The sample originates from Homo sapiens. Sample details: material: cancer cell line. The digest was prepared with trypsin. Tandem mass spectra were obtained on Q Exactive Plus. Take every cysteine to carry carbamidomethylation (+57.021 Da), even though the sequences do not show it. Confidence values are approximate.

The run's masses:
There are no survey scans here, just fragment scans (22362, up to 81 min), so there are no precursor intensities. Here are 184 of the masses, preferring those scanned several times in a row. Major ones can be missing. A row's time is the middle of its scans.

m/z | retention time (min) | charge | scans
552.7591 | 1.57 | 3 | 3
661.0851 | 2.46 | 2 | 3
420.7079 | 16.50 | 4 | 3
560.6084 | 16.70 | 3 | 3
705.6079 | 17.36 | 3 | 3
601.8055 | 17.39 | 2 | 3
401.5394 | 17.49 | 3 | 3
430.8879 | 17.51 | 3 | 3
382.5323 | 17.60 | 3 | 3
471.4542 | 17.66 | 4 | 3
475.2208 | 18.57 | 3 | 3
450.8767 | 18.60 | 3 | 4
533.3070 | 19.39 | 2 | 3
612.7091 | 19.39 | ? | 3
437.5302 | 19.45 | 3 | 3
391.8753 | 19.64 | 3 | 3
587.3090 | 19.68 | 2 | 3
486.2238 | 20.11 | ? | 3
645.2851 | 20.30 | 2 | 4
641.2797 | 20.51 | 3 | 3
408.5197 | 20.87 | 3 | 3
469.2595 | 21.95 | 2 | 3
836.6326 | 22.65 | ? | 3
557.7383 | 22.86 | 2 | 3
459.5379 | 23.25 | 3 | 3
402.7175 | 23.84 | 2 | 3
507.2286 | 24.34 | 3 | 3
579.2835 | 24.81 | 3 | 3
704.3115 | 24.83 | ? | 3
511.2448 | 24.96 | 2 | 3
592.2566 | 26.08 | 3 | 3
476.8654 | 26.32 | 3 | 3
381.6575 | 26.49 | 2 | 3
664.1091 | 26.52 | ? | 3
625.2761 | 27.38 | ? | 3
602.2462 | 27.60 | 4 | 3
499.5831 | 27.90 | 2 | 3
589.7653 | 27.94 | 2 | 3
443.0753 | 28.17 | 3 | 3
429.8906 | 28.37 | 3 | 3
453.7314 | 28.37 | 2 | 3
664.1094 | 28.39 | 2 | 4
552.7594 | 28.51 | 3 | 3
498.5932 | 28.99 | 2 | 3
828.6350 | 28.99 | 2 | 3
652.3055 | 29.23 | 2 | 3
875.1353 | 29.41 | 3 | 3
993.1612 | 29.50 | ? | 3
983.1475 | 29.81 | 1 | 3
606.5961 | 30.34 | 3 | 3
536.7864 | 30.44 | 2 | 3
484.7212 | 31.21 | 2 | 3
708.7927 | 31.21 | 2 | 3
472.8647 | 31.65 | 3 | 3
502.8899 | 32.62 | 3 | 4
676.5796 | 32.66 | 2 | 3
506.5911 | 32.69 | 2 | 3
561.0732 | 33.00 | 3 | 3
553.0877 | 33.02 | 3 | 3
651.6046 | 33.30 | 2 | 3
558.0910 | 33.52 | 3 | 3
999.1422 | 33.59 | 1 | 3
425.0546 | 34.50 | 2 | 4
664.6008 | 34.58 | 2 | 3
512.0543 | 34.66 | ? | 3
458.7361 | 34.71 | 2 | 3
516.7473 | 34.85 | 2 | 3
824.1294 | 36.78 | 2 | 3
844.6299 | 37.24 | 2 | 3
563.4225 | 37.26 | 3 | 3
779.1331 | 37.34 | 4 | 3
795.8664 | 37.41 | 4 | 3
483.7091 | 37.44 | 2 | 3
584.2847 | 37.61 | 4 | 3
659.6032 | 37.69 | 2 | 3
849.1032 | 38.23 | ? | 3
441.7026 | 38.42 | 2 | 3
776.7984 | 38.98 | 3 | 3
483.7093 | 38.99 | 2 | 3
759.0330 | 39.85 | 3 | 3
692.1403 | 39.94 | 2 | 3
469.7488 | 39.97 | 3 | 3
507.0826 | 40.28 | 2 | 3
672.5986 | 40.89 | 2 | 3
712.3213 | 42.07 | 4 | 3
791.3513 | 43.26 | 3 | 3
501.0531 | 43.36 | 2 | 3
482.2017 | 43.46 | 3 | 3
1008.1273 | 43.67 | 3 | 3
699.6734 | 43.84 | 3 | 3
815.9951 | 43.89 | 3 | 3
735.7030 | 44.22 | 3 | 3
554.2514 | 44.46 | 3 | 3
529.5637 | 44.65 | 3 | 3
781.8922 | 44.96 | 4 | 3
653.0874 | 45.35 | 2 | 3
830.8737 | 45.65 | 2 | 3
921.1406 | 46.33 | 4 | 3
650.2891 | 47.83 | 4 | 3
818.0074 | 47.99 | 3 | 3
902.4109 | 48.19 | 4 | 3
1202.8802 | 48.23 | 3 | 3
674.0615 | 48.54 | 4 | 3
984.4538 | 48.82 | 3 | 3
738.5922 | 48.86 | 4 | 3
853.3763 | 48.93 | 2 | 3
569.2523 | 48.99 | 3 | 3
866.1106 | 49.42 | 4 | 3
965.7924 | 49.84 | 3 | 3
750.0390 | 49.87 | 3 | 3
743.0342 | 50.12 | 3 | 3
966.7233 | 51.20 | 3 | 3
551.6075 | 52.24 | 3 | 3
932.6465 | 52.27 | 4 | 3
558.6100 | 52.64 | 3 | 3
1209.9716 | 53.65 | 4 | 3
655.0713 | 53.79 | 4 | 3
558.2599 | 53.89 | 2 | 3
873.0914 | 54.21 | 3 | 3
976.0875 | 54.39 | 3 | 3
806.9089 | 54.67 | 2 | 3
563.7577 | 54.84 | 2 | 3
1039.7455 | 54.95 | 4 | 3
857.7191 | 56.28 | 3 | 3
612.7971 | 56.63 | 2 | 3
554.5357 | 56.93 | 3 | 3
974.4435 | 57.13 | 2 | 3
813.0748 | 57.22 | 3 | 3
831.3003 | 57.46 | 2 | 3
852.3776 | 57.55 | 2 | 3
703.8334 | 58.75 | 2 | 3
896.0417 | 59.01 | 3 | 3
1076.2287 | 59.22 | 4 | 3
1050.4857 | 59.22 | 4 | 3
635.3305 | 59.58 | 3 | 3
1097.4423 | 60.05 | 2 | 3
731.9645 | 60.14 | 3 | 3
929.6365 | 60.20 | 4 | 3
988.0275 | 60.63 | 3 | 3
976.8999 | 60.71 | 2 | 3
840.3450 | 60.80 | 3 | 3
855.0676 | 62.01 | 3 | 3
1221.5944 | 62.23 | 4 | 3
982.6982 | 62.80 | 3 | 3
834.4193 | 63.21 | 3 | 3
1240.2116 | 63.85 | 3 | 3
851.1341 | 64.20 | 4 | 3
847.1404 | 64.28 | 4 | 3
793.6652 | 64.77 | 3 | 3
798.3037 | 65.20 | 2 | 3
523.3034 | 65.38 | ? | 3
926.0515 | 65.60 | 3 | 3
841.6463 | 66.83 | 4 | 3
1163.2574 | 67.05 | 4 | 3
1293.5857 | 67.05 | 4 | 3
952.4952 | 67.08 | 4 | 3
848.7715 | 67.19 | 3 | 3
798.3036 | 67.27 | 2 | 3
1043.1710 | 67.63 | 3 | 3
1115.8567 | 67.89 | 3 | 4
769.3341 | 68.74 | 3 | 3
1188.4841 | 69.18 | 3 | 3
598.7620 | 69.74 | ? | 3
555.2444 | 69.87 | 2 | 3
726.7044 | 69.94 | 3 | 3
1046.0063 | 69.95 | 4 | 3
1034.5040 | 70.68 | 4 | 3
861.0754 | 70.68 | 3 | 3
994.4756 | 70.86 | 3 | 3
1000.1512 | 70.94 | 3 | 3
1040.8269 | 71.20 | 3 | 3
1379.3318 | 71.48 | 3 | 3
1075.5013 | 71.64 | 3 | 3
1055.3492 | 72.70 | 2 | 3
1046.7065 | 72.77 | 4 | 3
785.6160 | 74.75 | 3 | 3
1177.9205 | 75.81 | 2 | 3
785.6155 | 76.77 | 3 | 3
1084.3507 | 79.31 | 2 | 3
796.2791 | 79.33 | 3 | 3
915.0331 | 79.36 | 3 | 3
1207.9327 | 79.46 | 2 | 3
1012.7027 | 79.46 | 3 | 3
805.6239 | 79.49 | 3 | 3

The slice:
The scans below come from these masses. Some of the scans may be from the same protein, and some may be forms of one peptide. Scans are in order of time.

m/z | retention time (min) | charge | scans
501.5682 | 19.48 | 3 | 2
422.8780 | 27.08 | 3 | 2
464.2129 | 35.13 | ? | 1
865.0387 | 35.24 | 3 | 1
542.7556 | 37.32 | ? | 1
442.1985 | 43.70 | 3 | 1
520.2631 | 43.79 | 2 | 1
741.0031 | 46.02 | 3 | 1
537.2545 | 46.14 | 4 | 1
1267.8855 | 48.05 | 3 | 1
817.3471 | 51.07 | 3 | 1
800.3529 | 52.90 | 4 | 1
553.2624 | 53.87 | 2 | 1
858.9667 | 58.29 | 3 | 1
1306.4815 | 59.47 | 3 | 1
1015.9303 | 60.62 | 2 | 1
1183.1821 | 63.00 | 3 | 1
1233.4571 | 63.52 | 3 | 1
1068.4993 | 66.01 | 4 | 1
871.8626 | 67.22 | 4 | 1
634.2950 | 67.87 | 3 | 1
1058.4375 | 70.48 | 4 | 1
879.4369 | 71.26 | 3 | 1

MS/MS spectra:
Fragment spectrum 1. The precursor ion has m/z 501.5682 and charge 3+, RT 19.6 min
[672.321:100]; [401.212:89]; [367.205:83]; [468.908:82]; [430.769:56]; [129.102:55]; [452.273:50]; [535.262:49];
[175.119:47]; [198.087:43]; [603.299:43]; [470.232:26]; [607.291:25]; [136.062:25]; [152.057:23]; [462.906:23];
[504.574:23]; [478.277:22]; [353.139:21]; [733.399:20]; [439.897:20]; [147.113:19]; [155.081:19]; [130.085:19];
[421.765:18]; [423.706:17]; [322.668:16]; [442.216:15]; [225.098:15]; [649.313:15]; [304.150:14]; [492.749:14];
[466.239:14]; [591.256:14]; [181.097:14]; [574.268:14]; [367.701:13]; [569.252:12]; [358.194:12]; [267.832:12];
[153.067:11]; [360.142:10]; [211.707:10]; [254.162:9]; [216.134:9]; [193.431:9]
Best hit: HSLQHS(ph)GEKPFR 0.90
Source protein: Zinc finger protein 652 (ZNF652, Q9Y2D9) (or a close relative)
Fragment annotation: 175.119 is y1; 225.098 is b2; 358.194 is y6-H2O(2+); 367.205 is y6(2+); 466.239 is b4; 468.908 is precursor-H3PO4(3+); 591.256 is b10(2+); 603.299 is b5; 672.321 is b6-H3PO4; 733.399 is y6

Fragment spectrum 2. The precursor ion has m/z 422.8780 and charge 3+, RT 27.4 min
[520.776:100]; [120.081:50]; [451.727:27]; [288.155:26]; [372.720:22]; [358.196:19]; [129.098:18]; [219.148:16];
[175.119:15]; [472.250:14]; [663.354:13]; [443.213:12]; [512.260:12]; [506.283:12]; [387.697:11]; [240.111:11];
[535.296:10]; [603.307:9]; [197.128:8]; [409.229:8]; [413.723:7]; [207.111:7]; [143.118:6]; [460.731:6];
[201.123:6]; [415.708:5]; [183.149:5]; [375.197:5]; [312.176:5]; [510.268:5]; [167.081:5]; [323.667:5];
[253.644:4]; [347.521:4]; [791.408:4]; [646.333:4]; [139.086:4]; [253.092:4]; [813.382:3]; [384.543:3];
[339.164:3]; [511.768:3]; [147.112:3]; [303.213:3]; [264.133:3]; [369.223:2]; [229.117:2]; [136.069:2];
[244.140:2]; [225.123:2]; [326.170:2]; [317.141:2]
Best hit: unassigned

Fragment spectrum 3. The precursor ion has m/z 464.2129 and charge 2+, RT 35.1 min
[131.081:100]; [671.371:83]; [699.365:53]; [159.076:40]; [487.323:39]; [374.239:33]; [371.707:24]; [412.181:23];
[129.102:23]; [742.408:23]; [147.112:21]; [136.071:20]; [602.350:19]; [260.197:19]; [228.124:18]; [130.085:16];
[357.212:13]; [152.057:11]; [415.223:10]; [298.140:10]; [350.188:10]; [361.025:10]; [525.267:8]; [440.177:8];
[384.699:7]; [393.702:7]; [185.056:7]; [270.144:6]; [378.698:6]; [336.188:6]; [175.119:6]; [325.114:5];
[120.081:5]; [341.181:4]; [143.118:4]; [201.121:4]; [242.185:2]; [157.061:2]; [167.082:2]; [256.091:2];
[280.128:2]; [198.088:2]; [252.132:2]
Best hit: SAS(ph)DINLK 0.99
Source protein: SH3 and multiple ankyrin repeat domains protein 3 (SHANK3, Q9BYB0)
Fragment annotation: 129.102 is y1-H2O; 130.085 is y1-NH3; 131.081 is a2; 147.112 is y1; 159.076 is b2; 242.185 is y2-H2O; 260.197 is y2; 336.188 is y6-H3PO4(2+); 357.212 is y3-NH3; 371.707 is y7-H3PO4(2+); 374.239 is y3; 412.181 is y7-NH3(2+); 415.223 is precursor-H3PO4(2+); 487.323 is y4; 602.350 is y5; 671.371 is y6-H3PO4; 742.408 is y7-H3PO4

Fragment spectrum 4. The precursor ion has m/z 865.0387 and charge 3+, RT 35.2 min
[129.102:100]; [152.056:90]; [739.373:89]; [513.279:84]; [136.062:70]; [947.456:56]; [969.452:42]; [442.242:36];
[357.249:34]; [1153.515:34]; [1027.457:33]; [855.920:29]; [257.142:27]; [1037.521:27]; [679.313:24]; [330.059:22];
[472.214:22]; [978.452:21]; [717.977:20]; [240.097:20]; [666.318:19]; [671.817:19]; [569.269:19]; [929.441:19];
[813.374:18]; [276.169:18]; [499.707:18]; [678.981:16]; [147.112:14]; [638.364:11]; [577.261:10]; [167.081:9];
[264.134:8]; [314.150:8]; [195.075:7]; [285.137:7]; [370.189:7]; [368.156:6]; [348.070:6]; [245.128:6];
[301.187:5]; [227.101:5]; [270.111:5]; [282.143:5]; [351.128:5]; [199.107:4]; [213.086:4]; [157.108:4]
Best hit: KFPS(ph)PPHSSNGHSPQDTSTS(ph)PIK 0.45 or KFPS(ph)PPHSSNGHSPQDT(ph)STSPIK 0.10 or KFPS(ph)PPHSSNGHSPQDTS(ph)TSPIK 0.10 or KFPS(ph)PPHSSNGHSPQDTST(ph)SPIK 0.10
Source protein: MYND-type zinc finger-containing chromatin reader ZMYND8 (ZMYND8, Q9ULU4), if the peptide is right
Fragment annotation (first sequence): 129.102 is y1-H2O; 147.112 is y1; 276.169 is b2; 357.249 is y3; 442.242 is b4-H3PO4; 577.261 is y10(2+); 671.817 is b13-H3PO4(2+); 813.374 is y7; 978.452 is y19-H3PO4(2+); 1027.457 is y19(2+); 1153.515 is y10

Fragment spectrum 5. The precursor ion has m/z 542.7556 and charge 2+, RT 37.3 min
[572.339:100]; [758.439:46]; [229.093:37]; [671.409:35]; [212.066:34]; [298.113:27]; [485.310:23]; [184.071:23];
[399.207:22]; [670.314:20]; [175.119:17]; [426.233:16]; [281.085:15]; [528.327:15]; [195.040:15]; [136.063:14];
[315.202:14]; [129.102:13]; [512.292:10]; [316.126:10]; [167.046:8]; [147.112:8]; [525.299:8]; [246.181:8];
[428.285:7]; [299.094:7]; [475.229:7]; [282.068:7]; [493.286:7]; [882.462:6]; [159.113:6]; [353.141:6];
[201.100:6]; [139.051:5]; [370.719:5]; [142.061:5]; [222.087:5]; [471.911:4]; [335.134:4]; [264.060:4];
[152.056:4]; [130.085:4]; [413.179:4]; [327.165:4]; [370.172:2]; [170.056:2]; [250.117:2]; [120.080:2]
Best hit: NNSVSGLS(ph)VK 0.99
Source protein: Probable ATP-dependent RNA helicase DDX20 (DDX20, Q9UHI6)
Fragment annotation: 129.102 is y1-H2O; 130.085 is y1-NH3; 147.112 is y1; 201.100 is a2; 212.066 is b2-NH3; 229.093 is b2; 246.181 is y2; 298.113 is b3-H2O; 299.094 is b3-NH3; 315.202 is y3-H3PO4; 316.126 is b3; 413.179 is y3; 428.285 is y4-H3PO4; 485.310 is y5-H3PO4; 572.339 is y6-H3PO4; 670.314 is y6; 671.409 is y7-H3PO4; 758.439 is y8-H3PO4

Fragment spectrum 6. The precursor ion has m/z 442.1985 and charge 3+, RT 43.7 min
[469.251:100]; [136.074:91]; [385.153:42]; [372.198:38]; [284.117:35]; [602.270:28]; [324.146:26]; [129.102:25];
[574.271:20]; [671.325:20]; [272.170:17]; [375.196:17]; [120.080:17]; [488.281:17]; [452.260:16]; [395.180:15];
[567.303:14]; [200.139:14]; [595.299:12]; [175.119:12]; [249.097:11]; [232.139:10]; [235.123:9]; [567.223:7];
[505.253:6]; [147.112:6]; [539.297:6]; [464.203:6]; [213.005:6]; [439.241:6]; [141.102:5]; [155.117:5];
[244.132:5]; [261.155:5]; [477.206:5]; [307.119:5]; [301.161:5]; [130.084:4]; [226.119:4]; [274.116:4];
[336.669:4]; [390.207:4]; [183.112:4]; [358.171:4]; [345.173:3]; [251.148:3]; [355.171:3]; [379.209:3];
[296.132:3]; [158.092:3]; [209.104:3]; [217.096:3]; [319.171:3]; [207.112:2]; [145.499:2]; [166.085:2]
Best hit: WHASLYPAS(ph)GR 0.99
Source protein: Eukaryotic translation initiation factor 4E transporter (EIF4ENIF1, Q9NRA8)
Fragment annotation: 136.074 is imm(Y); 158.092 is y1-NH3; 175.119 is y1; 209.104 is internal HA; 232.139 is y2; 284.117 is y5(2+); 301.161 is y3-H3PO4; 324.146 is b2; 372.198 is y4-H3PO4; 395.180 is b3; 464.203 is b4-H2O; 469.251 is y5-H3PO4; 567.223 is y5; 567.303 is a5; 595.299 is b5

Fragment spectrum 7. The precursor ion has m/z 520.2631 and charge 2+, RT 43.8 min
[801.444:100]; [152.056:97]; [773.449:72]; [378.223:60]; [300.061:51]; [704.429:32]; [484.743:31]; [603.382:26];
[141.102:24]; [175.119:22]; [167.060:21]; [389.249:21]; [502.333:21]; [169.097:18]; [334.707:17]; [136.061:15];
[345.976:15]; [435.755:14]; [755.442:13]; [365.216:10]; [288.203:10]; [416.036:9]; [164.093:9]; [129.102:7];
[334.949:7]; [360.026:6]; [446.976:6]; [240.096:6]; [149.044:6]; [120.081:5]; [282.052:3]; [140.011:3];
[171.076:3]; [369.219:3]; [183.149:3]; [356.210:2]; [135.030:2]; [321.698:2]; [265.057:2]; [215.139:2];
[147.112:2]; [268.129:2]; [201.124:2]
Best hit: APS(ph)TTLTLR 0.99
Source protein: SH3 and multiple ankyrin repeat domains protein 3 (SHANK3, Q9BYB0)
Fragment annotation: 141.102 is a2; 169.097 is b2; 175.119 is y1; 288.203 is y2; 389.249 is y3; 435.755 is y8-H3PO4(2+); 484.743 is y8(2+); 502.333 is y4; 603.382 is y5; 704.429 is y6; 773.449 is y7-H3PO4

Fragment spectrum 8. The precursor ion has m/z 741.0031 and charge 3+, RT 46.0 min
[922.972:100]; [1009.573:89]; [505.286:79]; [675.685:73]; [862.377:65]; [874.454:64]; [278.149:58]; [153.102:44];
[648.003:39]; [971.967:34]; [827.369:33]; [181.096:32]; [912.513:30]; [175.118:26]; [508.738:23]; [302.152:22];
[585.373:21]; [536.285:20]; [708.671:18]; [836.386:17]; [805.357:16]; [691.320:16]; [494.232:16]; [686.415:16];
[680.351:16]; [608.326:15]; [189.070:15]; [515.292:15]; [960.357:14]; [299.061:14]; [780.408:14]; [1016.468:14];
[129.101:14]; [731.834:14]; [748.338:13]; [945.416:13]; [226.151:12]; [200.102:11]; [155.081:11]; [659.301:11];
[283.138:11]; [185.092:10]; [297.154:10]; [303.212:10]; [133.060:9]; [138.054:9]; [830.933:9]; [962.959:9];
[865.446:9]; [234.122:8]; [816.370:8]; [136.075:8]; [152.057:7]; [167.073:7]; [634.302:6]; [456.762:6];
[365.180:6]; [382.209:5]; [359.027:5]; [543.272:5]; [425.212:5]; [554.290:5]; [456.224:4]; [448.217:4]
Best hit: T(ph)PPSTTVGSHS(ph)PPETPVLTR 0.90 or T(ph)PPSTTVGS(ph)HSPPETPVLTR 0.05
Source protein: MYND-type zinc finger-containing chromatin reader ZMYND8 (ZMYND8, Q9ULU4)
Fragment annotation (first sequence): 175.118 is y1; 181.096 is b2-H3PO4; 185.092 is internal PS; 278.149 is b3-H3PO4; 365.180 is b4-H3PO4; 456.762 is y8(2+); 505.286 is y9(2+); 585.373 is y5; 608.326 is y11-H3PO4(2+); 680.351 is y13-H3PO4(2+); 686.415 is y6; 780.408 is y15-H3PO4(2+); 830.933 is y16-H3PO4(2+); 874.454 is y17-H3PO4(2+); 912.513 is y8; 922.972 is y18-H3PO4(2+); 962.959 is y18-H2O(2+); 971.967 is y18(2+); 1009.573 is y9

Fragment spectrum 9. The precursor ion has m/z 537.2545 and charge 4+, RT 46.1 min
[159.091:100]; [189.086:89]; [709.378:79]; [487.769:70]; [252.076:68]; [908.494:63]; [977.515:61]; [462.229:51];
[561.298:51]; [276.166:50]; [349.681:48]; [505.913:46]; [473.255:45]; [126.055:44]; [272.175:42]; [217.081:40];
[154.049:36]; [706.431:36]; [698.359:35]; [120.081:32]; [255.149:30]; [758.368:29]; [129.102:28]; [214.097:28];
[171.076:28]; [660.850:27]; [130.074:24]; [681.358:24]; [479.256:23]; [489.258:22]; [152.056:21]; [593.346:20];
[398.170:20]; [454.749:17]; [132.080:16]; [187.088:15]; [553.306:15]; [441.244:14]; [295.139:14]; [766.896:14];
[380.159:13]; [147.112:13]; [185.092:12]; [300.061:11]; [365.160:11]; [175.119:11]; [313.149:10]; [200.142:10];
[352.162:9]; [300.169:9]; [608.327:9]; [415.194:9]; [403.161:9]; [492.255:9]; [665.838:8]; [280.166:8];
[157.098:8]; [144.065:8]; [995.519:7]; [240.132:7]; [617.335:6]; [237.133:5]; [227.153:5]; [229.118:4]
Best hit: SEWLDPSQKS(ph)PLHVGETR 0.99
Source protein: Transcription intermediary factor 1-alpha (TRIM24, O15164)
Fragment annotation: 129.102 is internal VG-CO; 130.074 is y2-NH3(2+); 157.098 is internal VG; 159.091 is imm(W); 175.119 is y1; 185.092 is internal PS; 189.086 is a2; 217.081 is b2; 229.118 is internal LD; 237.133 is internal HV; 272.175 is internal WL-CO; 276.166 is y2; 295.139 is internal PSQ-H2O; 300.169 is internal WL; 313.149 is internal PSQ; 349.681 is y6(2+); 403.161 is b3; 415.194 is internal WLD; 441.244 is internal PSQK; 454.749 is y8(2+); 462.229 is y4; 489.258 is y9-H3PO4(2+); 505.913 is y13(3+); 553.306 is y10-H3PO4(2+); 561.298 is y5; 617.335 is y11-H3PO4(2+); 660.850 is y12-H3PO4(2+); 698.359 is y6; 709.378 is y13-H3PO4(2+); 758.368 is y13(2+); 766.896 is y14-H3PO4(2+); 908.494 is y8; 977.515 is y9-H3PO4

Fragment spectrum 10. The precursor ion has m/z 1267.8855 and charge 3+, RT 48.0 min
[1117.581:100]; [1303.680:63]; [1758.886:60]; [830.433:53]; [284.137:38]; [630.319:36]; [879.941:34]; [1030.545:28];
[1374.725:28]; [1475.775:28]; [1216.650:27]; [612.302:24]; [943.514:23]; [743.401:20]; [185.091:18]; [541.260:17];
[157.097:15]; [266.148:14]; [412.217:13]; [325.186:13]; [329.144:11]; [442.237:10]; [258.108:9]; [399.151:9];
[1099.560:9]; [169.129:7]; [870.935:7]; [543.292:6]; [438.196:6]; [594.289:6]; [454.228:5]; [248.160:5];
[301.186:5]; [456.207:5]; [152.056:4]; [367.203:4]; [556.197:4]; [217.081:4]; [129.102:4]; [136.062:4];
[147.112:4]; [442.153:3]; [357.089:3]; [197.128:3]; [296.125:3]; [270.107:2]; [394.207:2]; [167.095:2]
Best hit: SPVQEASSATDTDTNS(ph)QEDPADTASVSSLSLSTGHTK 0.25 or SPVQEASS(ph)ATDTDTNSQEDPADTASVSSLSLSTGHTK 0.20 or SPVQEASSATDT(ph)DTNSQEDPADTASVSSLSLSTGHTK 0.15 or SPVQEASSAT(ph)DTDTNSQEDPADTASVSSLSLSTGHTK 0.15
Source protein: Protein FAM91A1 (FAM91A1, Q658Y4), if the peptide is right
Fragment annotation (first sequence): 129.102 is y1-H2O; 147.112 is y1; 157.097 is a2; 185.091 is b2; 197.128 is internal PV; 217.081 is internal TD; 248.160 is y2; 258.108 is internal QE; 266.148 is b3-H2O; 325.186 is internal PVQ; 329.144 is internal QEA; 367.203 is y3-H2O; 394.207 is b4-H2O; 399.151 is internal DPAD; 412.217 is b4; 442.237 is y4; 454.228 is internal PVQE; 456.207 is internal PADTA; 541.260 is b5; 543.292 is y5; 594.289 is b6-H2O; 612.302 is b6; 630.319 is y6; 743.401 is y7; 830.433 is y8; 870.935 is y18-H2O(2+); 879.941 is y18(2+); 943.514 is y9; 1030.545 is y10; 1099.560 is y11-H2O; 1117.581 is y11; 1216.650 is y12; 1303.680 is y13; 1374.725 is y14; 1475.775 is y15; 1758.886 is y18

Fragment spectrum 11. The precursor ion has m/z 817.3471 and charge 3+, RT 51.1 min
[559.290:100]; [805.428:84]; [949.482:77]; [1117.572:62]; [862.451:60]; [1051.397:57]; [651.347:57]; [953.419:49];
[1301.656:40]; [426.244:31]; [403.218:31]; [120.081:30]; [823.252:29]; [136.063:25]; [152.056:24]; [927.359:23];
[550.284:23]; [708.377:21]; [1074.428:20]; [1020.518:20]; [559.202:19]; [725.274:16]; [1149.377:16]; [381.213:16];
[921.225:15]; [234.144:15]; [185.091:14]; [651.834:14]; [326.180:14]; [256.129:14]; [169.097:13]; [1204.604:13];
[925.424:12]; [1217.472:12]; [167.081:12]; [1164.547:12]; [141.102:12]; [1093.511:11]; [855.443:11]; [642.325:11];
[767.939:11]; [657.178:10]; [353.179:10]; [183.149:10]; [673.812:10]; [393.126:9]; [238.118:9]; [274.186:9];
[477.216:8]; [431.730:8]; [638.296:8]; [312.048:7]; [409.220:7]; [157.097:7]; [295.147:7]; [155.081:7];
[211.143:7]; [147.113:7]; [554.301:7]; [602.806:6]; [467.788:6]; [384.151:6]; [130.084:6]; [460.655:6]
Best hit: S(ph)RS(ph)PS(ph)PSPLPSPASGPGPGAPGPR 0.80 or S(ph)RS(ph)PSPS(ph)PLPSPASGPGPGAPGPR 0.10
Source protein: SH3 and multiple ankyrin repeat domains protein 3 (SHANK3, Q9BYB0)
Fragment annotation (first sequence): 141.102 is internal PA-CO; 155.081 is internal GP; 157.097 is internal PS-CO; 167.081 is internal PS-H2O; 169.097 is internal PA; 183.149 is internal PL-CO; 185.091 is internal PS; 211.143 is internal PL; 238.118 is internal SPA-H2O; 256.129 is internal SPA; 326.180 is y7(2+); 353.179 is internal PSPA; 393.126 is b3-H3PO4; 403.218 is y9(2+); 409.220 is y4-NH3; 426.244 is y4; 431.730 is y10(2+); 550.284 is y13-H2O(2+); 554.301 is y6; 559.290 is y13(2+); 602.806 is y14(2+); 642.325 is y15-H2O(2+); 657.178 is b5-H3PO4; 708.377 is y8; 805.428 is y9; 862.451 is y10; 921.225 is b7-H2O; 949.482 is y11; 1020.518 is y12; 1051.397 is b9-H3PO4; 1117.572 is y13; 1149.377 is b9; 1204.604 is y14; 1301.656 is y15

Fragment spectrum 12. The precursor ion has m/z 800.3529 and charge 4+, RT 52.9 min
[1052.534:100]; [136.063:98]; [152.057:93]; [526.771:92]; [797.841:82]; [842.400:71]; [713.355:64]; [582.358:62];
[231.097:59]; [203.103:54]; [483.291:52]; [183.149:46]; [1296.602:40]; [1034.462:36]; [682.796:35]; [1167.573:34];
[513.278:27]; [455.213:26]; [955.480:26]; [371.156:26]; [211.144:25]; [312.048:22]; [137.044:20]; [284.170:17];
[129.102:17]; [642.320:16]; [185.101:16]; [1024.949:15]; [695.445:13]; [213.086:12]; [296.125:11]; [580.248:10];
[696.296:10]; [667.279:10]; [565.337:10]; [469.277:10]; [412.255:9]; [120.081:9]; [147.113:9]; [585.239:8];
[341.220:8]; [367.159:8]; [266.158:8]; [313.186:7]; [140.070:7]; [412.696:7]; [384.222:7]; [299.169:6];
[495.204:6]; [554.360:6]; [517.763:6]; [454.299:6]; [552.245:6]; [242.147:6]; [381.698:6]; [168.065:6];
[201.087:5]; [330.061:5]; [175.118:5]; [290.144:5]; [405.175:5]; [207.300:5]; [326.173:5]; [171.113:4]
Best hit: TEAS(ph)PESMLSPSHGSNPIEDPLEAETQHK 0.65 or TEASPESMLS(ph)PSHGSNPIEDPLEAETQHK 0.15
Source protein: Isoform 2 of Bromodomain-containing protein 8 (BRD8, Q9H0E9-2) (or a close relative), if the peptide is right
Fragment annotation (first sequence): 129.102 is y1-H2O; 147.113 is y1; 183.149 is internal PI-CO; 201.087 is internal EA; 203.103 is a2; 211.144 is internal PI; 213.086 is b2-H2O; 231.097 is b2; 266.158 is y2-H2O; 284.170 is y2; 326.173 is internal DPL; 371.156 is b4-H3PO4; 412.696 is y7-H2O(2+); 455.213 is internal PIED; 513.278 is y4; 517.763 is y9-H2O(2+); 526.771 is y9(2+); 580.248 is internal PSHGSN; 642.320 is y5; 713.355 is y6; 797.841 is b16-H3PO4(2+); 842.400 is y7; 955.480 is y8; 1024.949 is b20-H3PO4(2+); 1052.534 is y9; 1296.602 is y11

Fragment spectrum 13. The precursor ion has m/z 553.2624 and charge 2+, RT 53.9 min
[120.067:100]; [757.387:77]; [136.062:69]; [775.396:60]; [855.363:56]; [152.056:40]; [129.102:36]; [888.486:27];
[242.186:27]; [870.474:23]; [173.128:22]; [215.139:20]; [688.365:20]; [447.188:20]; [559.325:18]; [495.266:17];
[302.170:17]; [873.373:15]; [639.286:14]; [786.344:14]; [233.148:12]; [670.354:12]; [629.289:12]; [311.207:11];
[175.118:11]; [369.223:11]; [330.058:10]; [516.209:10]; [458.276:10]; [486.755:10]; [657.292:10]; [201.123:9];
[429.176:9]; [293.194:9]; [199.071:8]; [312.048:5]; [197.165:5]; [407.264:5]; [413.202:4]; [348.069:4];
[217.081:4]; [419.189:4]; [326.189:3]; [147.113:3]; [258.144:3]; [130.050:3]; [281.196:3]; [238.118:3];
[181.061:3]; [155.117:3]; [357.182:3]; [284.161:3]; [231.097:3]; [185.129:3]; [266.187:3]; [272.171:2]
Best hit: KLS(ph)FTESLT 0.98
Source protein: Nuclear factor NF-kappa-B p105 subunit (NFKB1, P19838)
Fragment annotation: 120.067 is y1; 173.128 is internal SL-CO; 199.071 is internal ES-H2O; 201.123 is internal SL; 215.139 is y2-H2O; 217.081 is internal ES; 231.097 is internal TE; 233.148 is y2; 242.186 is b2; 302.170 is y3-H2O; 311.207 is b3-H3PO4; 458.276 is b4-H3PO4; 559.325 is b5-H3PO4; 639.286 is b5-H2O; 657.292 is b5; 688.365 is b6-H3PO4; 775.396 is b7-H3PO4; 786.344 is b6; 855.363 is b7-H2O; 873.373 is b7; 888.486 is b8-H3PO4

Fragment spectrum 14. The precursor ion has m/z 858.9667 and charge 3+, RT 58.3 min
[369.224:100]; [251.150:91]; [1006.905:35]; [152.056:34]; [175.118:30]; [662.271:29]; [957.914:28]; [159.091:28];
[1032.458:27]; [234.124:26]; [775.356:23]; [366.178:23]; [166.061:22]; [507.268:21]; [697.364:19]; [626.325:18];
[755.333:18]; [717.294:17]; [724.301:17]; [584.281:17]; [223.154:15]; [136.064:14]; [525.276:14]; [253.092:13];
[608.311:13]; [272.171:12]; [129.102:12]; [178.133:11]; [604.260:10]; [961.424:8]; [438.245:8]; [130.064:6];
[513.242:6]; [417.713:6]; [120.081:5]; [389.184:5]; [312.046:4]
Best hit: LHDFLAHS(ph)S(ph)EES(ph)EETSS(ph)PPR 0.80 or LHDFLAHS(ph)SEES(ph)EET(ph)SS(ph)PPR 0.05 or LHDFLAHSS(ph)EES(ph)EET(ph)SS(ph)PPR 0.05
Source protein: Transcriptional regulator ATRX (ATRX, P46100)
Fragment annotation (first sequence): 120.081 is imm(F); 175.118 is y1; 223.154 is a2; 251.150 is b2; 253.092 is internal HD; 272.171 is y2; 366.178 is b3; 369.224 is y3; 417.713 is b7(2+); 438.245 is y4-H3PO4; 513.242 is b4; 525.276 is y5-H3PO4; 608.311 is b5-H2O; 626.325 is b5; 697.364 is b6; 724.301 is y6

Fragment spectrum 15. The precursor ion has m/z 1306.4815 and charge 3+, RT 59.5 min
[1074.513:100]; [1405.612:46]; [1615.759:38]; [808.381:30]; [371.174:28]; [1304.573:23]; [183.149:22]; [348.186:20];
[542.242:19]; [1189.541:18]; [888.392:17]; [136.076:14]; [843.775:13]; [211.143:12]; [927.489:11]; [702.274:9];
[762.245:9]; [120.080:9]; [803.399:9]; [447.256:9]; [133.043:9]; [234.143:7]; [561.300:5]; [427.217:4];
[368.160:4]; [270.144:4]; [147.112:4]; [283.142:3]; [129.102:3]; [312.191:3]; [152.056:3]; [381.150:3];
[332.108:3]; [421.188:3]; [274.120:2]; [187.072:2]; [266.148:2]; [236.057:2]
Best hit: AGHDGDS(ph)DGDS(ph)DDEEGYFICPITDDPSSNQNVNSK 0.50 or AGHDGDS(ph)DGDSDDEEGY(ph)FICPITDDPSSNQNVNSK 0.20 or AGHDGDSDGDS(ph)DDEEGY(ph)FICPITDDPSSNQNVNSK 0.20
Source protein: Eukaryotic elongation factor 2 kinase (EEF2K, O00418)
Fragment annotation (first sequence): 120.080 is imm(F); 129.102 is y1-H2O; 133.043 is imm(C(cam)); 136.076 is imm(Y); 147.112 is y1; 183.149 is internal PI-CO; 187.072 is internal EG; 211.143 is internal PI; 234.143 is y2; 274.120 is internal IC; 312.191 is internal PIT; 332.108 is internal TDD; 348.186 is y3; 368.160 is internal GYF; 371.174 is internal ICP; 381.150 is b4; 421.188 is internal FIC; 427.217 is internal PITD; 447.256 is y4; 542.242 is internal PITDD; 561.300 is y5; 803.399 is y7; 808.381 is y15(2+); 888.392 is y16(2+); 1074.513 is y10; 1189.541 is y11; 1304.573 is y12; 1405.612 is y13; 1615.759 is y15

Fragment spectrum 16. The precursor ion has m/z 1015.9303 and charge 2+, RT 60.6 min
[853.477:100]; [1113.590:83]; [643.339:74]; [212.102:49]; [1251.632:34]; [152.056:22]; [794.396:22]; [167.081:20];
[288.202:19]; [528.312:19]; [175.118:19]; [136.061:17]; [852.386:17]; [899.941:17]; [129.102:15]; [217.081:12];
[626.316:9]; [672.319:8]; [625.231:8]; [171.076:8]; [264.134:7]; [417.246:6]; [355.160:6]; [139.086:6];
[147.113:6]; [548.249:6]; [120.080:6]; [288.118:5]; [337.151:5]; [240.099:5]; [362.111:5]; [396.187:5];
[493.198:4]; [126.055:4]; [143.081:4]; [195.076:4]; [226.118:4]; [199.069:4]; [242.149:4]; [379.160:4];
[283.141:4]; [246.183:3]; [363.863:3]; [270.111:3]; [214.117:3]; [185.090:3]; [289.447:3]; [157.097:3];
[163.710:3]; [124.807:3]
Best hit: PNPSS(ph)TSS(ph)PYPLPEEIR 0.50 or PNPSST(ph)SS(ph)PYPLPEEIR 0.20 or PNPSSTS(ph)S(ph)PYPLPEEIR 0.15
Source protein: Src kinase-associated phosphoprotein 2 (SKAP2, O75563)
Fragment annotation (first sequence): 157.097 is internal PS-CO; 167.081 is internal PS-H2O; 175.118 is y1; 185.090 is internal PS; 195.076 is b2-NH3; 212.102 is b2; 288.202 is y2; 379.160 is b4-NH3; 396.187 is b4; 417.246 is y3; 626.316 is y5-NH3; 643.339 is y5; 853.477 is y7; 1113.590 is y9

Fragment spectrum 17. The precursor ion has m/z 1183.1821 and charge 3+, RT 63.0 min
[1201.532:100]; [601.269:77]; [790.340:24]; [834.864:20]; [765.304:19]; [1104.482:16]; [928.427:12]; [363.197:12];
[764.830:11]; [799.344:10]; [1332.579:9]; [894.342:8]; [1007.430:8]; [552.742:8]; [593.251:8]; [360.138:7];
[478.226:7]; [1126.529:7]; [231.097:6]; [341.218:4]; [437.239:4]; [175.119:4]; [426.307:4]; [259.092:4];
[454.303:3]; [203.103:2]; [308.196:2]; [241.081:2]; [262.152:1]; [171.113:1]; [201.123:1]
Best hit: LGLGIDEDDPTADDTSAAVTEEMPPLEGDDDTSR 0.90
Source protein: Heat shock protein HSP 90-alpha (HSP90AA1, P07900)
Fragment annotation: 171.113 is b2; 175.119 is y1; 201.123 is internal VT; 203.103 is internal TE-CO; 231.097 is internal TE; 241.081 is internal EE-H2O; 259.092 is internal EE; 262.152 is y2; 308.196 is internal PPL; 341.218 is b4; 360.138 is internal TEE; 363.197 is y3; 426.307 is a5; 437.239 is internal PPLE; 454.303 is b5; 478.226 is y4; 552.742 is y10(2+); 593.251 is y5; 601.269 is y11(2+); 765.304 is y7; 894.342 is y8; 928.427 is b9; 1007.430 is y9; 1104.482 is y10; 1126.529 is b11; 1201.532 is y11; 1332.579 is y12

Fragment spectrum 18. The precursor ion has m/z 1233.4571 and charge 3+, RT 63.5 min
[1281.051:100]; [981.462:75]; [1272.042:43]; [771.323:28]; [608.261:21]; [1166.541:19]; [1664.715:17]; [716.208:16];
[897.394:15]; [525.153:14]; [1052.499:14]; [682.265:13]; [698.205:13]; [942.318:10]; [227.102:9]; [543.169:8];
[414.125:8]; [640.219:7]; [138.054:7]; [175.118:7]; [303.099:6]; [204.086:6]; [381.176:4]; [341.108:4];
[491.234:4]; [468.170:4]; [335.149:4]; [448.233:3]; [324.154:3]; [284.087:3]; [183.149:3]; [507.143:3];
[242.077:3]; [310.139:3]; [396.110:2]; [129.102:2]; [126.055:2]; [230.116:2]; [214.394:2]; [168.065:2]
Best hit: (ac)-MEGDGS(ph)DPEPPDAGEDSKS(ph)ENGENAPIYCICR 0.80 or (ac)-MEGDGS(ph)DPEPPDAGEDS(ph)KSENGENAPIYCICR 0.10
Source protein: CXXC-type zinc finger protein 1 (CXXC1, Q9P0U4)
Fragment annotation (first sequence): 175.118 is y1; 227.102 is internal PE; 303.099 is b2; 310.139 is internal PPD; 324.154 is internal PEP; 335.149 is y2; 381.176 is internal PPDA; 448.233 is y3; 491.234 is y7(2+); 608.261 is y4; 771.323 is y5; 942.318 is b9-H3PO4; 981.462 is y7; 1052.499 is y8; 1166.541 is y9; 1281.051 is y23-H3PO4(2+); 1664.715 is y14-H3PO4

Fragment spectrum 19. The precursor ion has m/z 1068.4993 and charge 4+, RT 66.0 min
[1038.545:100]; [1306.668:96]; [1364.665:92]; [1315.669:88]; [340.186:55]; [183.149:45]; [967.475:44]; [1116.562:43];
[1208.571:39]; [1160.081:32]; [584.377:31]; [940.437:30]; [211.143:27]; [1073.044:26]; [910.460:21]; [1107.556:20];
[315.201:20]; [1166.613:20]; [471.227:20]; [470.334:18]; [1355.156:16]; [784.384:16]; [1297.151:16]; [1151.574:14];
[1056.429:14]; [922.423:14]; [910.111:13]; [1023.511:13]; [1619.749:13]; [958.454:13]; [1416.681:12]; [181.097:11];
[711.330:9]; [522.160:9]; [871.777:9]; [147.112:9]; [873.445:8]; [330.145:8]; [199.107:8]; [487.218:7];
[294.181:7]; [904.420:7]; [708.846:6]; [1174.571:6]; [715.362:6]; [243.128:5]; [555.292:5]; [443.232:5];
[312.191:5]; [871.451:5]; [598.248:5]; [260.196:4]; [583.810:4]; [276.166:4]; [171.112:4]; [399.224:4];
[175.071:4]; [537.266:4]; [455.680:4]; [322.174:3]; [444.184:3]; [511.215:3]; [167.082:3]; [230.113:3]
Best hit: SSS(ph)PTSSLTQPIEM(ox)PTLSSS(ph)PTEERPTVGPGQQDNPLLK as its M+1 isotope 0.70
Source protein: Lysine-specific demethylase 3B (KDM3B, Q7LBC6), if the peptide is right
Fragment annotation: 147.112 is y1; 171.112 is internal PT-CO; 175.071 is b2; 181.097 is internal PT-H2O; 183.149 is internal PI-CO; 199.107 is internal PT; 211.143 is internal PI; 230.113 is internal TQ; 260.196 is y2; 294.181 is internal PTL-H2O; 312.191 is internal PTL; 322.174 is internal PIE-H2O; 340.186 is internal PIE; 399.224 is internal PTLS; 470.334 is y4; 522.160 is b5-H2O; 555.292 is y10(2+); 583.810 is y11(2+); 584.377 is y5; 910.111 is y25(3+); 958.454 is b10-H3PO4; 1038.545 is y19(2+); 1056.429 is b10; 1073.044 is y20-H3PO4(2+); 1116.562 is y21-H3PO4(2+); 1160.081 is y22-H3PO4(2+); 1166.613 is y11; 1315.669 is y25-H3PO4(2+); 1364.665 is y25(2+)

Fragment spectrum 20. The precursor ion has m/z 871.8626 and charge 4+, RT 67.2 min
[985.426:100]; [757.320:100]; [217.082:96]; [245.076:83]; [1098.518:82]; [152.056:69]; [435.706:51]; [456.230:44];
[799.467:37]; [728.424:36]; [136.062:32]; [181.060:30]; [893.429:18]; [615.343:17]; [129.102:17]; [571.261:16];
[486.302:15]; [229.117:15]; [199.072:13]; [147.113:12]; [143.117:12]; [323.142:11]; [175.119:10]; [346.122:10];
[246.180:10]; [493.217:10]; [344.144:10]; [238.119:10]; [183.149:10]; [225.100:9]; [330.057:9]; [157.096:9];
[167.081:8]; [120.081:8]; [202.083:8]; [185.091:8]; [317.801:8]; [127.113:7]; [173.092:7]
Best hit: DETDS(ph)PTVHLGLDSDS(ph)ESELVIDLGEDHSGR 0.20 or DETDS(ph)PTVHLGLDSDSES(ph)ELVIDLGEDHSGR 0.20 or DETDS(ph)PTVHLGLDS(ph)DSESELVIDLGEDHSGR 0.20 or DETDS(ph)PT(ph)VHLGLDSDSESELVIDLGEDHSGR 0.05
Source protein: MYND-type zinc finger-containing chromatin reader ZMYND8 (ZMYND8, Q9ULU4), if the peptide is right
Fragment annotation (first sequence): 175.119 is y1; 217.082 is a2; 225.100 is internal HS; 229.117 is internal LD; 245.076 is b2; 346.122 is b3; 435.706 is y8(2+); 456.230 is y4; 493.217 is y9(2+); 571.261 is y5; 757.320 is y7; 985.426 is y9; 1098.518 is y10

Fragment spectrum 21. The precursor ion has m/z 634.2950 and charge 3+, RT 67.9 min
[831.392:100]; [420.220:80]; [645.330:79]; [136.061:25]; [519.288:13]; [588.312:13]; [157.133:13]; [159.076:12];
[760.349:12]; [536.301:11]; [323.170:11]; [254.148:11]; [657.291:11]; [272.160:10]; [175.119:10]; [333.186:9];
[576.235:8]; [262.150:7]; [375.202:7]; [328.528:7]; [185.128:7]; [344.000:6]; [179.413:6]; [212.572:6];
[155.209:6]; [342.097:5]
Best hit: LASMIEDVLGEGS(ph)VSASR 0.99
Source protein: Eukaryotic translation initiation factor 4E transporter (EIF4ENIF1, Q9NRA8)
Fragment annotation: 157.133 is a2; 159.076 is internal AS; 175.119 is y1; 185.128 is b2; 254.148 is b3-H2O; 262.150 is y2; 272.160 is b3; 323.170 is y7-H3PO4(2+); 333.186 is y3; 420.220 is y4; 519.288 is y5; 588.312 is y6-H3PO4; 645.330 is b6; 760.349 is b7; 831.392 is y9-H3PO4

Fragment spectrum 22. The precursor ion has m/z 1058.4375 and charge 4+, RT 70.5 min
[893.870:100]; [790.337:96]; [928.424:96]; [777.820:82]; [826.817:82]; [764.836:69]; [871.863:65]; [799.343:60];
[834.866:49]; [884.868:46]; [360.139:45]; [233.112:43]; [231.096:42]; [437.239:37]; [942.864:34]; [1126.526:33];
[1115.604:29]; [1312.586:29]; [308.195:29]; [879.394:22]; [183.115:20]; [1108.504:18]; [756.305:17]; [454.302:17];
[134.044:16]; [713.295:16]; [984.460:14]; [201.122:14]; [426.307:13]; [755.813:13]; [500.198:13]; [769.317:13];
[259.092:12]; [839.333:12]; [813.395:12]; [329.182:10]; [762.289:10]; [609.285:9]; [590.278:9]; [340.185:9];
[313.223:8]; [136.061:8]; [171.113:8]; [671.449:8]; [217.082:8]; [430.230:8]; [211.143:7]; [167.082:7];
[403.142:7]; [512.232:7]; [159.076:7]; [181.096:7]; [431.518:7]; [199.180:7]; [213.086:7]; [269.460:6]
Best hit: LGLGIDEDDPTADDTSAAVTEEMPPLEGDDDTS(ph)RMEEVD 0.45 or LGLGIDEDDPTADDTSAAVTEEMPPLEGDDDT(ph)SRMEEVD 0.15
Source protein: Heat shock protein HSP 90-alpha (HSP90AA1, P07900), if the peptide is right
Fragment annotation (first sequence): 134.044 is y1; 171.113 is b2; 233.112 is y2; 308.195 is internal PPL; 329.182 is internal SAAV; 340.185 is internal PLE; 360.139 is internal TEE; 403.142 is internal TADD; 426.307 is a5; 437.239 is internal PPLE; 454.302 is b5; 500.198 is internal PTADD; 512.232 is internal PLEGD; 609.285 is internal PPLEGD; 813.395 is b8; 893.870 is y16-H3PO4(2+); 928.424 is b9; 942.864 is y16(2+); 1108.504 is b11-H2O; 1126.526 is b11; 1312.586 is b13

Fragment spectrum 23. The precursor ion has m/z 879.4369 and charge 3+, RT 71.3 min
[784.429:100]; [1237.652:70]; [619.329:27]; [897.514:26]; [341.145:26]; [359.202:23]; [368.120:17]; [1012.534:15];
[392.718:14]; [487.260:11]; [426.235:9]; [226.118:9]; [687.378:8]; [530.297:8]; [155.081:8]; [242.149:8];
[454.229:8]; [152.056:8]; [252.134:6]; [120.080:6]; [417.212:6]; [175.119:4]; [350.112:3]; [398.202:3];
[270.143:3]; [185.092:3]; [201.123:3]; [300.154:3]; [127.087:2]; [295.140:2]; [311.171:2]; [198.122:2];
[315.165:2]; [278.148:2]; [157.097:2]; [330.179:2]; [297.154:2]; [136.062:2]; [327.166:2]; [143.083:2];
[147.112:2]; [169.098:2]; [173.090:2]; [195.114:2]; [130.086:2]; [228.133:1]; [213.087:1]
Best hit: S(ph)TVFLSVGAIEGSAPGADLPSLQPSR 0.75 or ST(ph)VFLSVGAIEGSAPGADLPSLQPSR 0.15
Source protein: SH3 and multiple ankyrin repeat domains protein 3 (SHANK3, Q9BYB0)
Fragment annotation (first sequence): 120.080 is imm(F); 127.087 is internal PG-CO; 155.081 is internal PG; 157.097 is internal VG; 169.098 is internal AP; 175.119 is y1; 185.092 is internal PS; 198.122 is internal QP-CO; 201.123 is internal TV; 226.118 is internal QP; 228.133 is internal VGA; 242.149 is internal LQ; 270.143 is b3-H3PO4; 297.154 is internal APGA; 300.154 is internal IEG; 315.165 is internal SVGA; 341.145 is internal PGAD; 350.112 is b3-H2O; 359.202 is y3; 368.120 is b3; 392.718 is y7(2+); 417.212 is b4-H3PO4; 426.235 is internal PSLQ; 454.229 is internal PGADL; 487.260 is y4; 530.297 is b5-H3PO4; 619.329 is y12(2+); 687.378 is y6; 784.429 is y7; 897.514 is y8; 1012.534 is y9; 1237.652 is y12

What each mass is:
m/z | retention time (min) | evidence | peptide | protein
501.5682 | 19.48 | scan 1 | HSLQHS(ph)GEKPFR | ZNF652 (or a close relative)
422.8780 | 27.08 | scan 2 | no label | -
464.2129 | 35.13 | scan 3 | SAS(ph)DINLK | SHANK3
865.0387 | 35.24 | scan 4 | KFPS(ph)PPHSSNGHSPQDTSTS(ph)PIK (only a guess) | ZMYND8, if the peptide is right
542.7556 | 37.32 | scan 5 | NNSVSGLS(ph)VK | DDX20
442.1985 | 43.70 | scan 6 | WHASLYPAS(ph)GR | EIF4ENIF1
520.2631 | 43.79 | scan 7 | APS(ph)TTLTLR | SHANK3
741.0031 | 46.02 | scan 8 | T(ph)PPSTTVGSHS(ph)PPETPVLTR (site uncertain) | ZMYND8
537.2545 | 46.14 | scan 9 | SEWLDPSQKS(ph)PLHVGETR | TRIM24
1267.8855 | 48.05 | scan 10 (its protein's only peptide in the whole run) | SPVQEASSATDTDTNS(ph)QEDPADTASVSSLSLSTGHTK (only a guess) | FAM91A1, if the peptide is right (rests on one peptide)
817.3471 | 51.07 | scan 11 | S(ph)RS(ph)PS(ph)PSPLPSPASGPGPGAPGPR (site uncertain) | SHANK3
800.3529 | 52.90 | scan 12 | TEAS(ph)PESMLSPSHGSNPIEDPLEAETQHK (uncertain) | BRD8 (or a close relative), if the peptide is right
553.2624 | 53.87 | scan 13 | KLS(ph)FTESLT | NFKB1
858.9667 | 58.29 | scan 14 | LHDFLAHS(ph)S(ph)EES(ph)EETSS(ph)PPR (site uncertain) | ATRX
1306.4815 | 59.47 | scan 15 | AGHDGDS(ph)DGDS(ph)DDEEGYFICPITDDPSSNQNVNSK (site uncertain) | EEF2K
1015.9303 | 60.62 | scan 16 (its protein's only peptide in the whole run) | PNPSS(ph)TSS(ph)PYPLPEEIR (site uncertain) | SKAP2 (rests on one peptide)
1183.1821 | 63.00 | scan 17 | LGLGIDEDDPTADDTSAAVTEEMPPLEGDDDTSR | HSP90AA1
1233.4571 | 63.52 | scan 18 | (ac)-MEGDGS(ph)DPEPPDAGEDSKS(ph)ENGENAPIYCICR (site uncertain) | CXXC1
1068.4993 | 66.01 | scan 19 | SSS(ph)PTSSLTQPIEM(ox)PTLSSS(ph)PTEERPTVGPGQQDNPLLK as its M+1 isotope (uncertain) | KDM3B, if the peptide is right
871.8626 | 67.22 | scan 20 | DETDS(ph)PTVHLGLDSDS(ph)ESELVIDLGEDHSGR (only a guess) | ZMYND8, if the peptide is right
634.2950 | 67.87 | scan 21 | LASMIEDVLGEGS(ph)VSASR | EIF4ENIF1
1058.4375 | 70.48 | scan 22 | LGLGIDEDDPTADDTSAAVTEEMPPLEGDDDTS(ph)RMEEVD (only a guess) | HSP90AA1, if the peptide is right
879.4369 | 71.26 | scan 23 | S(ph)TVFLSVGAIEGSAPGADLPSLQPSR (site uncertain) | SHANK3

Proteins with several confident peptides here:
- Scans 3, 7, 11 and 23: 4 peptides of SH3 and multiple ankyrin repeat domains protein 3 (SHANK3, Q9BYB0). These scans cover residues 448-455, 759-767, 1101-1126 and 1709-1732 of its 1806 residues.
- Scans 6 and 21: 2 peptides of Eukaryotic translation initiation factor 4E transporter (EIF4ENIF1, Q9NRA8). These scans cover residues 66-76 and 319-336 of its 985 residues.